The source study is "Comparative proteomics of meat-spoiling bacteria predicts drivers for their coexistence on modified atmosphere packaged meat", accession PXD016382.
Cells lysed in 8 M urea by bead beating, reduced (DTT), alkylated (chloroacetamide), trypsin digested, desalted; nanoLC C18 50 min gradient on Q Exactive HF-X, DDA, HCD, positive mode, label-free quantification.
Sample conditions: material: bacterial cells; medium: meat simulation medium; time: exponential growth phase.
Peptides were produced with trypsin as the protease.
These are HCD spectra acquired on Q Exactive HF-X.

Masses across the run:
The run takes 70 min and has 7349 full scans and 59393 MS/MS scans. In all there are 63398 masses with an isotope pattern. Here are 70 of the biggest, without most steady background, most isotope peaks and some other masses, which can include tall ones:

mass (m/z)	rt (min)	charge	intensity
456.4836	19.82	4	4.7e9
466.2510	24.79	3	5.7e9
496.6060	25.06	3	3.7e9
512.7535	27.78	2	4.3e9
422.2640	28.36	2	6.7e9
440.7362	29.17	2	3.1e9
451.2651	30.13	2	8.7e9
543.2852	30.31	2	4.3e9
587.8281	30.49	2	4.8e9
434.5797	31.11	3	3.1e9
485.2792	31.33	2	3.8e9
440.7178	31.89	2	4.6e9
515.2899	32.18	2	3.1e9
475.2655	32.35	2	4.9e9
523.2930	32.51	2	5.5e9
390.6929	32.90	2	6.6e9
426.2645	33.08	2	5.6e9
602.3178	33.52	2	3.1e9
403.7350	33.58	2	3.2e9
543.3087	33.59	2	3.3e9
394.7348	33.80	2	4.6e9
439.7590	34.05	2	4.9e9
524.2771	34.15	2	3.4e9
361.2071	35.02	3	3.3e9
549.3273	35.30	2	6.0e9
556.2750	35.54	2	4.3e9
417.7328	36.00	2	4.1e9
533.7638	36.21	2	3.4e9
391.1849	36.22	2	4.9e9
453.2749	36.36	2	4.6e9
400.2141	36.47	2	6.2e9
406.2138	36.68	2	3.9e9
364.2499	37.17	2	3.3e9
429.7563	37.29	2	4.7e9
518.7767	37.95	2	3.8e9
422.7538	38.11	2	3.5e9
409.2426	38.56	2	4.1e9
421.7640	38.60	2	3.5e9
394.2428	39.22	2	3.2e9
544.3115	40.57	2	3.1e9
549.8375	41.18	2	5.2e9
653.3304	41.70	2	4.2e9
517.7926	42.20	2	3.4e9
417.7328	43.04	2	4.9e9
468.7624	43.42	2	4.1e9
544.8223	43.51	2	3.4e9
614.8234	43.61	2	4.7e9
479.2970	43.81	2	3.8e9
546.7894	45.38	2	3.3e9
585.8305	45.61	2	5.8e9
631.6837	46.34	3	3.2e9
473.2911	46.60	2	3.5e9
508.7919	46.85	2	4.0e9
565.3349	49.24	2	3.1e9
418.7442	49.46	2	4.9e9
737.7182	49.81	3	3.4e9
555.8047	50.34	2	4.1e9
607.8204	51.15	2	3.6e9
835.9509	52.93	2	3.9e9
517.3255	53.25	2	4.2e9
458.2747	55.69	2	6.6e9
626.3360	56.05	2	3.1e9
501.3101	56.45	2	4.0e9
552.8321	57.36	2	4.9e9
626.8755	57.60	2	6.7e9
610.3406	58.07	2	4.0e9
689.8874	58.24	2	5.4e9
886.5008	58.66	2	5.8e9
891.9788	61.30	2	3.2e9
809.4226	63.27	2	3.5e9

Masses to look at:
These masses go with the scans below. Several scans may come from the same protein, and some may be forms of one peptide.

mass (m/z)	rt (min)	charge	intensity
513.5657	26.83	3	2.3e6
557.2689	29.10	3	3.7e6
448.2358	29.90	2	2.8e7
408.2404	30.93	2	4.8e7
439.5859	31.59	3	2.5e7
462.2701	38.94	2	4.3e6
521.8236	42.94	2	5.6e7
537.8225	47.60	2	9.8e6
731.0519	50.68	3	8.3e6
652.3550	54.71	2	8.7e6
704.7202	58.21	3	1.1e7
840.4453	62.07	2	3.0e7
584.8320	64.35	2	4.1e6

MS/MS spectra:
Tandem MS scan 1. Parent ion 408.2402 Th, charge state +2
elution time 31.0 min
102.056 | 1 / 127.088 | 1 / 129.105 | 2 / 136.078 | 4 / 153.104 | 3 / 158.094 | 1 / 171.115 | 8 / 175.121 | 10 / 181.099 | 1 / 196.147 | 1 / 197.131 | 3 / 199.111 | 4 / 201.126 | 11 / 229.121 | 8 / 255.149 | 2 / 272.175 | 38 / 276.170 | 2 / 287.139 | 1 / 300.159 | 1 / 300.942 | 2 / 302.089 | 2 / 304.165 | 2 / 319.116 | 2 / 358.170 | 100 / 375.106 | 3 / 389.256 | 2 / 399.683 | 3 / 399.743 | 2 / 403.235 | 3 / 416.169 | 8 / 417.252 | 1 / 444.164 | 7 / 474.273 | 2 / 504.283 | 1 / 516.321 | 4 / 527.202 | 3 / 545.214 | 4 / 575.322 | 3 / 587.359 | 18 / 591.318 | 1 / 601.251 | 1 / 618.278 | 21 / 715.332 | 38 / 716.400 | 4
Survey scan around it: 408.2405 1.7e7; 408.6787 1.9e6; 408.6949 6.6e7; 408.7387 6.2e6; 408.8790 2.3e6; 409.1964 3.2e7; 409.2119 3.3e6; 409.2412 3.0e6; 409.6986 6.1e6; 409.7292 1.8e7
First choice: VEAIVER
Match confidence: 99%
From: Holo-[acyl-carrier-protein] synthase (acpS, A0A9Q3SX91)
Identified fragments:
* 587.359 = y5
* 201.126 = a2
* 175.121 = y1
* 229.121 = b2
* 716.400 = y6
* 516.321 = y4
* 403.235 = y3
* 304.165 = y2
* 300.159 = b3
* 158.094 = y1-NH3
* 102.056 = immonium E
* 287.139 = y2-NH3

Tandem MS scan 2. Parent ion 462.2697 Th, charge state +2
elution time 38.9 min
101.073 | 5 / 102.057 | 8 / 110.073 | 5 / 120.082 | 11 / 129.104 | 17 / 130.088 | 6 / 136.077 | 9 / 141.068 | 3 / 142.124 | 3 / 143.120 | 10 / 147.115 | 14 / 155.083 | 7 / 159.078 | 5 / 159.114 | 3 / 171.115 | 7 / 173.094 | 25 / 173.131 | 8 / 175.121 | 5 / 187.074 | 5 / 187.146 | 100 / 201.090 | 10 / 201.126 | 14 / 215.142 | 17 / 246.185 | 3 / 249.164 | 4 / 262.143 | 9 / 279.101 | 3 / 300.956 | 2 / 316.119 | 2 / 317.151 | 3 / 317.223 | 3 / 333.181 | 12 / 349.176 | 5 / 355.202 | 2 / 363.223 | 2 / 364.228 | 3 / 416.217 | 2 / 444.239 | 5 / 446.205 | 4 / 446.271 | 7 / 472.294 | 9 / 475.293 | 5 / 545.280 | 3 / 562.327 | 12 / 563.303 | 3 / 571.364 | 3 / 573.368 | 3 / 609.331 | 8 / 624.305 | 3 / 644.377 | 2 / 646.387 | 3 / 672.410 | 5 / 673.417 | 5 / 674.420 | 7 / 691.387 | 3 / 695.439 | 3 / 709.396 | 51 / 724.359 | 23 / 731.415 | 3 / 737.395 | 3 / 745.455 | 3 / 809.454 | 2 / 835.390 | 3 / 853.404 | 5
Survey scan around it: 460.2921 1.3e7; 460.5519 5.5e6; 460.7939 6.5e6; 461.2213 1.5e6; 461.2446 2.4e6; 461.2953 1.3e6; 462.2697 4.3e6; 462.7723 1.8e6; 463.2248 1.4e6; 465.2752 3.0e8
First choice: TIFSGTAVK
Match confidence: 99%
From: Beta-xylosidase (C122C_1696, A0ABP2B8S2)
Identified fragments:
* 187.146 = a2
* 709.396 = y7
* 173.094 = TA internal
* 215.142 = b2
* 129.104 = y1-H2O
* 201.126 = y4-NH3++
* 147.115 = y1
* 562.327 = y6
* 120.082 = immonium F
* 143.120 = AV-CO internal
* 171.115 = AV internal
* 155.083 = TA-H2O internal
* 130.088 = y1-NH3
* 159.078 = GT internal
* 475.293 = y5
* 246.185 = y2
* 691.387 = y7-H2O
* 317.223 = y3
* 317.151 = SGTA internal
* 141.068 = GT-H2O internal
* 355.202 = y7++

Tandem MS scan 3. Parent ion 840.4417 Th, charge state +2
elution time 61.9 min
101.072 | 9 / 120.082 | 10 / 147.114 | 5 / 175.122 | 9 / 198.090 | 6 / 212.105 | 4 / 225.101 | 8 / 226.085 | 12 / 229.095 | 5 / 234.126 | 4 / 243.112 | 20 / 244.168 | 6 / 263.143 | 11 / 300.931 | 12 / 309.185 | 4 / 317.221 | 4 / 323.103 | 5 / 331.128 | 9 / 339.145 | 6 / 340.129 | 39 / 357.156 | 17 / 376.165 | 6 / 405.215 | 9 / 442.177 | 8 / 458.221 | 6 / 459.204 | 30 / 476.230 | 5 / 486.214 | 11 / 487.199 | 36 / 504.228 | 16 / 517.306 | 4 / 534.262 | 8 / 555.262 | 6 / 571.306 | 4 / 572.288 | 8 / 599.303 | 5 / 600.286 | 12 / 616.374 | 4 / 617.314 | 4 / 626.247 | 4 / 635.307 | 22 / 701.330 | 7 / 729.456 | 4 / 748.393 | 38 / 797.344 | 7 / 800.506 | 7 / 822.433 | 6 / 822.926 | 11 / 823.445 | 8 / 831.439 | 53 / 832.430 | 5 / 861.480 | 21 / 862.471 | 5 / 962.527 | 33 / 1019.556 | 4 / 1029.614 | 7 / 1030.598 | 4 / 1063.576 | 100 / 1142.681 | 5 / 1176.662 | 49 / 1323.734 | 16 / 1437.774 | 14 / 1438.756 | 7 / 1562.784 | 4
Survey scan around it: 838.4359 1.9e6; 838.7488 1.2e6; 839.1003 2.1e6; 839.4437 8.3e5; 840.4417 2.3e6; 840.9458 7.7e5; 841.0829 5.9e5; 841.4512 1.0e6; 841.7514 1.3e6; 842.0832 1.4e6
First choice: QNNFITTILTETER
Match confidence: 99%
From: Holo-[acyl-carrier-protein] synthase (acpS, A0A9Q3SX91)
Identified fragments:
* 1063.576 = y9
* 831.439 = parent-H2O++
* 1176.662 = y10
* 340.129 = b3-NH3
* 748.393 = y6
* 487.199 = b4-NH3
* 962.527 = y8
* 635.307 = y5
* 861.480 = y7
* 243.112 = b2
* 357.156 = b3
* 504.228 = b4
* 1323.734 = y11
* 1437.774 = y12
* 600.286 = b5-NH3
* 226.085 = b2-NH3
* 486.214 = b4-H2O
* 120.082 = immonium F
* 101.072 = a1
* 175.122 = y1
* 405.215 = y3
* 225.101 = b2-H2O
* 534.262 = y4
* 701.330 = b6-NH3
* 376.165 = NNF internal
* 339.145 = b3-H2O
* 476.230 = a4
* 599.303 = b5-H2O
* 229.095 = NN internal
* 617.314 = b5

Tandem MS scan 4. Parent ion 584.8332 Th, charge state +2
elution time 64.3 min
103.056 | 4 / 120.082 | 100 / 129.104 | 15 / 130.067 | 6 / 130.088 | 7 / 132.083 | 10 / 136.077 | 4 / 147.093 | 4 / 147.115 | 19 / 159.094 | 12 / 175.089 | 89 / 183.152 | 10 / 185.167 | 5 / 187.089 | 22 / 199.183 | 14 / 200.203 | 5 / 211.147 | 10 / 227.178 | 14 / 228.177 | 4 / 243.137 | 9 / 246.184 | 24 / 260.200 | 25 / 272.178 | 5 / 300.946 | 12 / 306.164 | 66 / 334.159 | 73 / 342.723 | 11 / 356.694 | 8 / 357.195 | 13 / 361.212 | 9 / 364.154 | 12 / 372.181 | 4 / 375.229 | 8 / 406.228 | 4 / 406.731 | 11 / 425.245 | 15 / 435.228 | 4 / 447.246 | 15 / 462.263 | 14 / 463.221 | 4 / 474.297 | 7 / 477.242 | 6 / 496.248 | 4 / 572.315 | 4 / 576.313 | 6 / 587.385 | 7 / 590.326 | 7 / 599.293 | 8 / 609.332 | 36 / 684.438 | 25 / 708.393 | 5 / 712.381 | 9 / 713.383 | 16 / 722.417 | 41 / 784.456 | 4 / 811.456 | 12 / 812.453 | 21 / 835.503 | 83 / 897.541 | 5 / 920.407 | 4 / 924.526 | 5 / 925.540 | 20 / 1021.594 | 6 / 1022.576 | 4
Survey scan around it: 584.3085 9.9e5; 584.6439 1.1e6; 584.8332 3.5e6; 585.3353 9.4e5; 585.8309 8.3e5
First choice: FWLIFTDVK
Match confidence: 99%
From: Beta-xylosidase (C122C_1696, A0ABP2B8S2)
Identified fragments:
* 120.082 = immonium F
* 835.503 = y7
* 334.159 = b2
* 306.164 = a2
* 722.417 = y6
* 609.332 = y5
* 246.184 = y2
* 147.115 = y1
* 129.104 = y1-H2O
* 447.246 = b3
* 462.263 = y4
* 199.183 = LI-CO internal
* 227.178 = LI internal
* 364.154 = FTD internal
* 159.094 = immonium W
* 361.212 = y3
* 130.088 = y1-NH3
* 477.242 = IFTD internal
* 1021.594 = y8
* 576.313 = parent-NH3++
* 463.221 = FTDV internal

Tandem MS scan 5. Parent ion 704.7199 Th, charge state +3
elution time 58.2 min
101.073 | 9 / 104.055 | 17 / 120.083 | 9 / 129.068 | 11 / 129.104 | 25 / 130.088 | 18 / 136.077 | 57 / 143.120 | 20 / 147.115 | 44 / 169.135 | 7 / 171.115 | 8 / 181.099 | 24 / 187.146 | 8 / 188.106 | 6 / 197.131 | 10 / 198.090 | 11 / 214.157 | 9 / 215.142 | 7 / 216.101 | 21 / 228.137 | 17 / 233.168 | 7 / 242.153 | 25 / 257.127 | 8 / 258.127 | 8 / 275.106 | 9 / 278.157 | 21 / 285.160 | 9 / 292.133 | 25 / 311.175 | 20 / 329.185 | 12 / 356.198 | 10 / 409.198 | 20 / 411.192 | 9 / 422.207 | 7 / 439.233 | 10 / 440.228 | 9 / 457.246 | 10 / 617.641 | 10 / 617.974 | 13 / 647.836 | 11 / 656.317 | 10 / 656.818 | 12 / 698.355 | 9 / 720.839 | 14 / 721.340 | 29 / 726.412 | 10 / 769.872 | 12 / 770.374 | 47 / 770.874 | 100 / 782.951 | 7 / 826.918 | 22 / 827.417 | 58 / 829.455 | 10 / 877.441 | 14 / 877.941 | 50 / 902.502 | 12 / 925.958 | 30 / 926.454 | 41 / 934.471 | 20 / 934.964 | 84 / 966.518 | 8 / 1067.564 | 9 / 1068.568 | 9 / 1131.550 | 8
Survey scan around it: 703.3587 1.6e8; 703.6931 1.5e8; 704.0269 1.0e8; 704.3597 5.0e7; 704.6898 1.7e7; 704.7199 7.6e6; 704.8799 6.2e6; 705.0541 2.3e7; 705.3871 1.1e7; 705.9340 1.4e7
First choice: YQQQIATLVTHGLTTYFK
Match confidence: 90%
From: N-acetylmuramoyl-L-alanine amidase (C122C_0624, A0ABN1Q6R9)
Identified fragments:
* 136.077 = immonium Y
* 147.115 = y1
* 129.104 = y1-H2O
* 292.133 = b2
* 130.088 = y1-NH3
* 902.502 = y16-NH3++
* 829.455 = y7
* 457.246 = y3
* 726.412 = y13++
* 1068.568 = y9 iso1
* 1067.564 = y9
* 101.073 = immonium Q
* 275.106 = b2-NH3
* 440.228 = y3-NH3
* 120.083 = immonium F
* 966.518 = y8
* 782.951 = y14++

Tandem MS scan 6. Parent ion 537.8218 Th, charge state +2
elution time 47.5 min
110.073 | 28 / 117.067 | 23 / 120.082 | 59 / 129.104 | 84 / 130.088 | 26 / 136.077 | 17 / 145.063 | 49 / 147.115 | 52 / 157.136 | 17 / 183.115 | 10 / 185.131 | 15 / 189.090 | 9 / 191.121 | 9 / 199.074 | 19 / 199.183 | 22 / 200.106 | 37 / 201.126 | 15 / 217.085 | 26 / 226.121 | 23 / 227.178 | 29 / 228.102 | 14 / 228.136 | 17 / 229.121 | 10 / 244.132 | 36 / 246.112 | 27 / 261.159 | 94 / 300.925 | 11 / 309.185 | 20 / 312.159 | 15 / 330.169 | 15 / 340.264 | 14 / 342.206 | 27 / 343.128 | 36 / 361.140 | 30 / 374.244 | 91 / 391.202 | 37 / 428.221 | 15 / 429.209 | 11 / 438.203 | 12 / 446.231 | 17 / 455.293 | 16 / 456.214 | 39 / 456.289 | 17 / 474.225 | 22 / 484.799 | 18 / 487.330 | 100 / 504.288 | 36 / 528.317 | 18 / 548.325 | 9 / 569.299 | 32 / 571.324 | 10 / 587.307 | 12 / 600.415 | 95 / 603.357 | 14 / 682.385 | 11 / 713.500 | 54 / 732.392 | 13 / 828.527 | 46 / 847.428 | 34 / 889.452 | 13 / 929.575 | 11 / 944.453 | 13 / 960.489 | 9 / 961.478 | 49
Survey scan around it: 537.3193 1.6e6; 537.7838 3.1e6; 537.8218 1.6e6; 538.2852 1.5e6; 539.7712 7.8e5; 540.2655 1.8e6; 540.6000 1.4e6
First choice: SGTDLIILNK at M+1
Match confidence: 99%
From: N-acetylmuramoyl-L-alanine amidase (C122C_0624, A0ABN1Q6R9)
Identified fragments:
* 487.330 = y4
* 600.415 = y5
* 261.159 = y2
* 374.244 = y3
* 129.104 = y1-H2O
* 713.500 = y6
* 147.115 = y1
* 145.063 = b2
* 828.527 = y7
* 456.214 = b5-H2O
* 343.128 = b4-H2O
* 244.132 = y2-NH3
* 569.299 = b6-H2O
* 361.140 = b4
* 227.178 = LI internal
* 246.112 = b3
* 342.206 = DLI internal
* 217.085 = TD internal
* 130.088 = y1-NH3
* 117.067 = a2
* 199.183 = LI-CO internal
* 474.225 = b5
* 199.074 = TD-H2O internal
* 528.317 = parent-H2O++
* 484.799 = y9-H2O++
* 446.231 = a5
* 228.136 = LN internal
* 456.289 = y8-H2O++
* 455.293 = DLII internal
* 330.169 = TDL internal
* 312.159 = TDL-H2O internal
* 201.126 = DL-CO internal
* 228.102 = b3-H2O
* 340.264 = LII internal
* 587.307 = b6
* 682.385 = b7-H2O
* 929.575 = y8
* 229.121 = DL internal
* 189.090 = TD-CO internal

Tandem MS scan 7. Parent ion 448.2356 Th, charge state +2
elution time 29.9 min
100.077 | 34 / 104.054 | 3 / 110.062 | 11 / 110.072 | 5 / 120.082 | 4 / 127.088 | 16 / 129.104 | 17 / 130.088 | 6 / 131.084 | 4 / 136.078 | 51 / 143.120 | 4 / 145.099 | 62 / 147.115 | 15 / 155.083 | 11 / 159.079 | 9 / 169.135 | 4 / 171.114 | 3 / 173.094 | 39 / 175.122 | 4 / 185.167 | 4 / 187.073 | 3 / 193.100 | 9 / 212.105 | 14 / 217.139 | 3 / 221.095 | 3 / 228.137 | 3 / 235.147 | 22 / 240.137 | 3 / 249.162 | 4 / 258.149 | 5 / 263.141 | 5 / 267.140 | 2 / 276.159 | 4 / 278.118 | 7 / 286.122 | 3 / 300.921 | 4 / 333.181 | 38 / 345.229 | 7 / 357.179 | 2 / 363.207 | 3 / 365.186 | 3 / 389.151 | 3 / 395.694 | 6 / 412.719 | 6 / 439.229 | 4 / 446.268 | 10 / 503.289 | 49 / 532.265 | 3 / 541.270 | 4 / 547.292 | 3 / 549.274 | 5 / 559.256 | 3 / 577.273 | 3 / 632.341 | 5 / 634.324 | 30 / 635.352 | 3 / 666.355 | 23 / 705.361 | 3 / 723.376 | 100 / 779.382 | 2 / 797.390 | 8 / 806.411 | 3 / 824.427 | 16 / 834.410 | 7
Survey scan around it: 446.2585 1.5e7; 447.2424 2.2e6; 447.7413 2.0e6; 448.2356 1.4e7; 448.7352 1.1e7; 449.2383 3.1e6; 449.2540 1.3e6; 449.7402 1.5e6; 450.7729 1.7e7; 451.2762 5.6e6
First choice: ATGYGIGEK
Match confidence: 99%
From: Holo-[acyl-carrier-protein] synthase (acpS, A0A9Q3SX91)
Identified fragments:
* 723.376 = y7
* 145.099 = a2
* 136.078 = immonium Y
* 503.289 = y5
* 173.094 = b2
* 333.181 = y3
* 666.355 = y6
* 129.104 = y1-H2O
* 824.427 = y8
* 147.115 = y1
* 212.105 = b3-H2O
* 155.083 = b2-H2O
* 446.268 = y4
* 193.100 = GY-CO internal
* 159.079 = TG internal
* 278.118 = GYG internal
* 130.088 = y1-NH3
* 412.719 = y8++
* 258.149 = y2-H2O
* 131.084 = TG-CO internal
* 276.159 = y2
* 143.120 = GI-CO internal
* 439.229 = parent-H2O++
* 221.095 = GY internal
* 806.411 = y8-H2O
* 705.361 = y7-H2O
* 228.137 = GIG internal
* 171.114 = GI internal
* 187.073 = GE internal
* 357.179 = GIGE internal
Probable co-eluting peptide: VYSSDLGR, charge 2, m/z 448.73; its peaks: y1 175.122, b2 263.141, y3 345.229, y5 547.292, y6 634.324, y7 797.390

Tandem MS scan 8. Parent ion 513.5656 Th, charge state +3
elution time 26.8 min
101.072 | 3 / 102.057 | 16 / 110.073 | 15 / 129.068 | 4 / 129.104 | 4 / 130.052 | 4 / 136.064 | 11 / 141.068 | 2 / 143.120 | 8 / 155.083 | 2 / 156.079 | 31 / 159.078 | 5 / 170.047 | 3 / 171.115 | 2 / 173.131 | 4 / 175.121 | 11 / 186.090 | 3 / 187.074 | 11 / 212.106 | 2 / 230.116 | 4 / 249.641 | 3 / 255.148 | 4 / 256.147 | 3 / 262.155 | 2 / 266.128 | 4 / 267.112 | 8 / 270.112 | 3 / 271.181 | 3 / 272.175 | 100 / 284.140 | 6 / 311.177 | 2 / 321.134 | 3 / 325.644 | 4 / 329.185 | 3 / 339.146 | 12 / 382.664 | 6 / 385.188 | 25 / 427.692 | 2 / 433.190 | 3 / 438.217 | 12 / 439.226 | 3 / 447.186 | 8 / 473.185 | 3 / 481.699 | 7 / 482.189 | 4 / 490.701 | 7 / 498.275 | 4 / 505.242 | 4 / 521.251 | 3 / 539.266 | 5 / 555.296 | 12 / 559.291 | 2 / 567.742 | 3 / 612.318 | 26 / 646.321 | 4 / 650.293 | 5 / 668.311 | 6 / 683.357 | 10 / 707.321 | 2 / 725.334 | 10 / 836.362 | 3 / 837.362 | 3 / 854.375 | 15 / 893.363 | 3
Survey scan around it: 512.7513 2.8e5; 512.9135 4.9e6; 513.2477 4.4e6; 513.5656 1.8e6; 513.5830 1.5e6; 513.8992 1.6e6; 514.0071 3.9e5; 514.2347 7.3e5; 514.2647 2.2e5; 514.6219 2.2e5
First choice: PWNHDNESATDPR
Match confidence: 99%
From: Beta-xylosidase (C122C_1696, A0ABP2B8S2)
Identified fragments:
* 272.175 = y2
* 102.057 = immonium E
* 110.073 = immonium H
* 175.121 = y1
* 447.186 = b7++
* 490.701 = b8++
* 481.699 = b8-H2O++
* 284.140 = b2
* 382.664 = b6++
* 646.321 = y6
* 482.189 = b8-NH3++
* 255.148 = y2-NH3
* 325.644 = b5++
* 256.147 = a2
* 567.742 = b10-H2O++
* 893.363 = b7
* 559.291 = y5

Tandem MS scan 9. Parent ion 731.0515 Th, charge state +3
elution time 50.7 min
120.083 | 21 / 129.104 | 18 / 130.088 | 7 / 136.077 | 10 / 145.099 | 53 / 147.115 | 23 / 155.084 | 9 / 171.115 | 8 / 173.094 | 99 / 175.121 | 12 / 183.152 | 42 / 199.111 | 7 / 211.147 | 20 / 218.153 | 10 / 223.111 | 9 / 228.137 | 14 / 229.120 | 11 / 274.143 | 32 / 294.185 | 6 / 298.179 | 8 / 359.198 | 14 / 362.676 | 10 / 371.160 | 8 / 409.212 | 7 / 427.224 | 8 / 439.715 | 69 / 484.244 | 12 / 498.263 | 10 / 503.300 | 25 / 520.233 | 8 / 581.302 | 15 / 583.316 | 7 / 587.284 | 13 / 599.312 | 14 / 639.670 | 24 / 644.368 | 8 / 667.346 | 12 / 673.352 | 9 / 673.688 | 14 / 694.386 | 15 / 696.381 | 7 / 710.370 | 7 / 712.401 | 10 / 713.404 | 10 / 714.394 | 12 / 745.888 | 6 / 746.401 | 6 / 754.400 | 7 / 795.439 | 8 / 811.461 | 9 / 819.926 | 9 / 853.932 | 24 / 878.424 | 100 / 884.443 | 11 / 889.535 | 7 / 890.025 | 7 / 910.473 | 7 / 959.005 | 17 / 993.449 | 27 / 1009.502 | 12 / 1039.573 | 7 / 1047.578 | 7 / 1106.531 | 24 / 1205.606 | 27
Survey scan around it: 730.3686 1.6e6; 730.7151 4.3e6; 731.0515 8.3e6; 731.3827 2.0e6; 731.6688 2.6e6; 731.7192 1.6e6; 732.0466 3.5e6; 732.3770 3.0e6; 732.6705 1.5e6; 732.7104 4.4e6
First choice: TATPISEATIVLDPGHGGNPDK at M+1
Match confidence: 99%
From: N-acetylmuramoyl-L-alanine amidase (C122C_0624, A0ABN1Q6R9)
Identified fragments:
* 878.424 = y9
* 173.094 = b2
* 439.715 = y9++
* 145.099 = a2
* 183.152 = PI-CO internal
* 274.143 = b3
* 993.449 = y10
* 1205.606 = y12
* 1106.531 = y11
* 639.670 = y19+++
* 853.932 = y17++
* 147.115 = y1
* 211.147 = PI internal
* 129.104 = y1-H2O
* 959.005 = y19++
* 673.688 = y20+++ iso1
* 359.198 = y3
* 599.312 = PISEAT internal
* 587.284 = y6
* 229.120 = LD internal
* 498.263 = PISEA internal
* 362.676 = y7++
* 673.352 = y20+++
* 155.084 = b2-H2O
* 427.224 = PISE internal
* 171.115 = TP-CO internal
* 298.179 = PIS internal
* 520.233 = PGHGGN internal
* 910.473 = y18++
* 130.088 = y1-NH3
* 710.370 = y14++
* 199.111 = TP internal
* 745.888 = y15++

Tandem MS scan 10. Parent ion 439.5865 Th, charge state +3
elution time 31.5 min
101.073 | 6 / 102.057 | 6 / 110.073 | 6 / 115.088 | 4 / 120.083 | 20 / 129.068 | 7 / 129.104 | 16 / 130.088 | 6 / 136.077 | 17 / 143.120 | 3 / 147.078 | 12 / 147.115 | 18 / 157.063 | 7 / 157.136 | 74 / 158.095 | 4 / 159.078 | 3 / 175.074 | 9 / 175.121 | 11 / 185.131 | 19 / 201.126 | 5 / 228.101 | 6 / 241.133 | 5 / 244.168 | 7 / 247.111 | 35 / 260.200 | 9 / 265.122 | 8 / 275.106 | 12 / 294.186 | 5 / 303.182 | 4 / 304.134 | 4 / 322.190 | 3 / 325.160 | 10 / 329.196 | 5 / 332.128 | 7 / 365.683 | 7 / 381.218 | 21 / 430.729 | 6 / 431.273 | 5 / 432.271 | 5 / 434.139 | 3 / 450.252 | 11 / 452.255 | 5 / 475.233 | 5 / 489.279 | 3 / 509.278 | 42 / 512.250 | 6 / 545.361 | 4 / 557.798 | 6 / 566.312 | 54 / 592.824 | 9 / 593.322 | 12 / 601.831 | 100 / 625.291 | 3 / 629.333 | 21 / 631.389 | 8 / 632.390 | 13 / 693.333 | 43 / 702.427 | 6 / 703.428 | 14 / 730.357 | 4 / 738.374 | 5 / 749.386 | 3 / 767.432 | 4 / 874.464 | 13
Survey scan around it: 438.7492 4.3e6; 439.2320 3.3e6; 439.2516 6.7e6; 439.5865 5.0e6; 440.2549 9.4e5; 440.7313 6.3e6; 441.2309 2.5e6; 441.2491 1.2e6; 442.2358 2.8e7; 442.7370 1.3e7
First choice: IATRPNNVQFR at M+1
Match confidence: 99%
From: N-acetylmuramoyl-L-alanine amidase (C122C_0624, A0ABN1Q6R9)
Identified fragments:
* 601.831 = y10++
* 157.136 = a2
* 566.312 = y9++
* 120.083 = immonium F
* 185.131 = b2
* 874.464 = y7
* 593.322 = y10-NH3++
* 175.121 = y1
* 450.252 = y3
* 592.824 = y10-H2O++
* 101.073 = immonium Q
* 557.798 = y9-NH3++
* 329.196 = ATR internal
* 158.095 = y1-NH3
* 767.432 = b7
* 322.190 = y2

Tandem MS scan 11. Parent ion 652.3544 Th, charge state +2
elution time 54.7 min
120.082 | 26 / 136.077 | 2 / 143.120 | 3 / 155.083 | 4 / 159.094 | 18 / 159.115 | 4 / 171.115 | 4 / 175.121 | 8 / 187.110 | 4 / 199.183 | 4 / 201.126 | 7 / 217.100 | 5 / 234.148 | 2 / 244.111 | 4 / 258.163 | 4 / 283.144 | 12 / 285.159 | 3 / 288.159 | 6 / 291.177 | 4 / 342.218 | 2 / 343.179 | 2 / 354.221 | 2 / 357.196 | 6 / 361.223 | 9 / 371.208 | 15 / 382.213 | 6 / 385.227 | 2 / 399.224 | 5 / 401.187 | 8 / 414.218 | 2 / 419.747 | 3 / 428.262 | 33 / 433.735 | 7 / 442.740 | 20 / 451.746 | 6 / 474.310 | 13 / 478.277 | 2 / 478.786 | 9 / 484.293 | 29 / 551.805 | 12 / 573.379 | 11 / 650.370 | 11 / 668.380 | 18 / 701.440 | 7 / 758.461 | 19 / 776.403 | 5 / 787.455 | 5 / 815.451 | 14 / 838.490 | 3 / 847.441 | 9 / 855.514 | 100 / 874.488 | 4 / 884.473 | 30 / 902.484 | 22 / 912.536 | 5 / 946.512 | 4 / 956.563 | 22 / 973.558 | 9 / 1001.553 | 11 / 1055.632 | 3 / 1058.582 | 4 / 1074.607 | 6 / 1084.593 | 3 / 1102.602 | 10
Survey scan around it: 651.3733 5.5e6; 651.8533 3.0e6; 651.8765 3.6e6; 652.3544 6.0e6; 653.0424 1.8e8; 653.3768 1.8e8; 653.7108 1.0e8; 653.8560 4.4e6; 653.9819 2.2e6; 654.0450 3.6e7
First choice: IGWVAGWVAESK at M+1
Match confidence: 75%
From: N-acetylmuramoyl-L-alanine amidase (C122C_0624, A0ABN1Q6R9), if the peptide is right
Identified fragments:
* 159.094 = immonium W
* 847.441 = y8
* 357.196 = b3
* 776.403 = y7
* 171.115 = b2
* 946.512 = y9
* 143.120 = a2
* 234.148 = y2

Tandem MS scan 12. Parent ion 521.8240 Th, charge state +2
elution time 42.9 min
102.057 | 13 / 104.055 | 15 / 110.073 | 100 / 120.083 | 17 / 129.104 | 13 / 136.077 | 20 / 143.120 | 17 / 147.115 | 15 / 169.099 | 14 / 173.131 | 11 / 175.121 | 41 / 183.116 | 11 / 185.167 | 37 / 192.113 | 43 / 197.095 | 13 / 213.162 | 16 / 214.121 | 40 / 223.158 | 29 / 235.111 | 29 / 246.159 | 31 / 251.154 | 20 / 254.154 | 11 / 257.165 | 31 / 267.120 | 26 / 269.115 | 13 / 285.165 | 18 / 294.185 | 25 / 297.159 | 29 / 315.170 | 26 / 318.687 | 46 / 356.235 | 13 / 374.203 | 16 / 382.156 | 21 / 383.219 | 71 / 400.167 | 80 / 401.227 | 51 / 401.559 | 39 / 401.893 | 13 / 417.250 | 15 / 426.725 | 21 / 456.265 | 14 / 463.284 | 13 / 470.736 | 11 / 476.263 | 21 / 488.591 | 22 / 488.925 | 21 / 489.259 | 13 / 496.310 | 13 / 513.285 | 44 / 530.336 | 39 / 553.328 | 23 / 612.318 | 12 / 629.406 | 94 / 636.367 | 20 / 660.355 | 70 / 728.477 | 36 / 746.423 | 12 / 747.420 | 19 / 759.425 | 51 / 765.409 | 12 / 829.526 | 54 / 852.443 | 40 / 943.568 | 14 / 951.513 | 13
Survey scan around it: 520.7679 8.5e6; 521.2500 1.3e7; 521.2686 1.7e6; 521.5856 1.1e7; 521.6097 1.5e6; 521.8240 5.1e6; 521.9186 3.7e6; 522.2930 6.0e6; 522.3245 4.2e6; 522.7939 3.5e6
First choice: VNTVVIIER
Match confidence: 99%
From: Holo-[acyl-carrier-protein] synthase (acpS, A0A9Q3SX91)
Identified fragments:
* 629.406 = y5
* 829.526 = y7
* 175.121 = y1
* 214.121 = b2
* 530.336 = y4
* 728.477 = y6
* 297.159 = b3-H2O
* 315.170 = b3
* 417.250 = y3
* 943.568 = y8
* 197.095 = b2-NH3
* 463.284 = y8-H2O++
* 102.057 = immonium E
Probable co-eluting peptide: GGGIVFGPSPR, charge 2, m/z 522.29; its peaks: y4 456.265, y5 513.285, y6 660.355, y7 759.425

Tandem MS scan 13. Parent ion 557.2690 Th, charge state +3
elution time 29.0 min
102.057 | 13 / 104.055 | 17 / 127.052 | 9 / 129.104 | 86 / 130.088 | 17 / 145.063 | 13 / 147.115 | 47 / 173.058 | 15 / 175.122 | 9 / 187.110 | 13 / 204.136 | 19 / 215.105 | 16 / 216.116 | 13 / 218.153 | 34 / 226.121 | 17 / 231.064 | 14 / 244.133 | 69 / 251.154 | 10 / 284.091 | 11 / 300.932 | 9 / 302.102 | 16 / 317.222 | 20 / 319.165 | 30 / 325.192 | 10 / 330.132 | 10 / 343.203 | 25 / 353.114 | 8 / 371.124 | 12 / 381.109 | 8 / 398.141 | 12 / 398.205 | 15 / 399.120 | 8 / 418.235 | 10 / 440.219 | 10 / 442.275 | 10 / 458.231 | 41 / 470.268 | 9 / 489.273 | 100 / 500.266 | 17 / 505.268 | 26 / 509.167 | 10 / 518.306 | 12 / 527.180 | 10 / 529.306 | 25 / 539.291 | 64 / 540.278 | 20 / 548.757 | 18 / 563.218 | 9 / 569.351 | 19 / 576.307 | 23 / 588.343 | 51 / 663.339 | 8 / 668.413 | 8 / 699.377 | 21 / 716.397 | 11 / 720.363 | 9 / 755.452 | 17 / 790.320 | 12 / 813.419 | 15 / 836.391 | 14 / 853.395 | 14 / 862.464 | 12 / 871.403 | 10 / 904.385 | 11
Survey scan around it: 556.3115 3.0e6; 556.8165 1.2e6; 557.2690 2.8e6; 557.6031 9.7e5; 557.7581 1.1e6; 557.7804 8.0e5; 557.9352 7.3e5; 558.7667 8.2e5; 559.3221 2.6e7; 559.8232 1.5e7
First choice: KYDGLSGDNGSASVN(deam)GK
Match confidence: 99%
From: N-acetylmuramoyl-L-alanine amidase (C122C_0624, A0ABN1Q6R9)
Identified fragments:
* 129.104 = y1-H2O
* 244.133 = y5-H2O++
* 147.115 = y1
* 319.165 = y3
* 505.268 = y5
* 576.307 = y6
* 204.136 = y2
* 130.088 = y1-NH3
* 836.391 = b8
* 187.110 = y2-NH3
* 418.235 = y4
* 720.363 = y8
* 663.339 = y7

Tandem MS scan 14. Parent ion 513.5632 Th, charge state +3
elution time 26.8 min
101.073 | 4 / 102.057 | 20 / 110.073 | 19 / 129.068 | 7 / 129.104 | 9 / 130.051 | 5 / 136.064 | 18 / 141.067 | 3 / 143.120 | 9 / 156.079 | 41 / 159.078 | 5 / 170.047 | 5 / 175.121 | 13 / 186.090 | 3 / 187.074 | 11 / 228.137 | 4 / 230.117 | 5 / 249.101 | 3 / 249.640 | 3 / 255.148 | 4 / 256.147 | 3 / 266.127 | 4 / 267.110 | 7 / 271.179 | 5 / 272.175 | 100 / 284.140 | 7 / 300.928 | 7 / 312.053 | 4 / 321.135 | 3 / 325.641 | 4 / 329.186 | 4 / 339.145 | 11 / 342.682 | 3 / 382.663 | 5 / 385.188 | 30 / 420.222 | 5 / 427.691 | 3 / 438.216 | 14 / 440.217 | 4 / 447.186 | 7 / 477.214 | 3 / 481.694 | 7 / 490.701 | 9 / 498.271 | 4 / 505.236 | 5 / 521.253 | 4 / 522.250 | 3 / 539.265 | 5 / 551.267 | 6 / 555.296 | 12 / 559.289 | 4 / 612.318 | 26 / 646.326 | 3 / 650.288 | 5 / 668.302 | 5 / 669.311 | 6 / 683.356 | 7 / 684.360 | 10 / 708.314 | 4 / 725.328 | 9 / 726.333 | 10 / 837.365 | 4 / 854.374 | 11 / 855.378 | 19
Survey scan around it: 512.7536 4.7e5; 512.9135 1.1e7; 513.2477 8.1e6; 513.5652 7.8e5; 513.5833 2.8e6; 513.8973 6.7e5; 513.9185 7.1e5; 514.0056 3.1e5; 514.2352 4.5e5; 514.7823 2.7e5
The same precursor as scan 8 and at about the same time. Recurring here: that scan's b5++, b6++, b7++, b8++, y1, y2, y5 and y6.
First choice: PWNHDNESATDPR
Match confidence: 99%
From: Beta-xylosidase (C122C_1696, A0ABP2B8S2)
Identified fragments:
* 272.175 = y2
* 102.057 = immonium E
* 110.073 = immonium H
* 175.121 = y1
* 490.701 = b8++
* 481.694 = b8-H2O++
* 284.140 = b2
* 447.186 = b7++
* 382.663 = b6++
* 255.148 = y2-NH3
* 266.127 = b2-H2O
* 325.641 = b5++
* 559.289 = y5
* 646.326 = y6
* 256.147 = a2

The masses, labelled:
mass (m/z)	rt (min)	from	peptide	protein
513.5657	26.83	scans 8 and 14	PWNHDNESATDPR	Beta-xylosidase (A0ABP2B8S2)
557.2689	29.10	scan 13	KYDGLSGDNGSASVN(deam)GK	N-acetylmuramoyl-L-alanine amidase (A0ABN1Q6R9)
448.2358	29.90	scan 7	ATGYGIGEK	acpS
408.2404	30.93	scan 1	VEAIVER	acpS
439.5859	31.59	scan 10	IATRPNNVQFR at M+1	N-acetylmuramoyl-L-alanine amidase (A0ABN1Q6R9)
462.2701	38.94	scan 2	TIFSGTAVK	Beta-xylosidase (A0ABP2B8S2)
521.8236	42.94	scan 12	VNTVVIIER	acpS
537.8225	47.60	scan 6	SGTDLIILNK at M+1	N-acetylmuramoyl-L-alanine amidase (A0ABN1Q6R9)
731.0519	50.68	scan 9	TATPISEATIVLDPGHGGNPDK at M+1	N-acetylmuramoyl-L-alanine amidase (A0ABN1Q6R9)
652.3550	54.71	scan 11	IGWVAGWVAESK at M+1 (uncertain)	N-acetylmuramoyl-L-alanine amidase (A0ABN1Q6R9), if the peptide is right
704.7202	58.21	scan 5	YQQQIATLVTHGLTTYFK	N-acetylmuramoyl-L-alanine amidase (A0ABN1Q6R9)
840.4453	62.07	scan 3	QNNFITTILTETER	acpS
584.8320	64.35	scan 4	FWLIFTDVK	Beta-xylosidase (A0ABP2B8S2)

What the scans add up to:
- Scans 1, 3, 7 and 12: 4 peptides of Holo-[acyl-carrier-protein] synthase (acpS, A0A9Q3SX91). These scans cover residues 15-35, 63-71 and 109-117 of its 135 residues.
- Scans 2, 4, 8 and 14: 3 peptides of Beta-xylosidase (C122C_1696, A0ABP2B8S2). These scans cover residues 84-92, 176-184 and 270-282 of its 562 residues.
- Scans 5, 6, 9, 10 and 13: 5 peptides of N-acetylmuramoyl-L-alanine amidase (C122C_0624, A0ABN1Q6R9). These scans cover residues 36-46, 61-70, 100-138 and 277-294 of its 300 residues. Scan 11 may belong here too.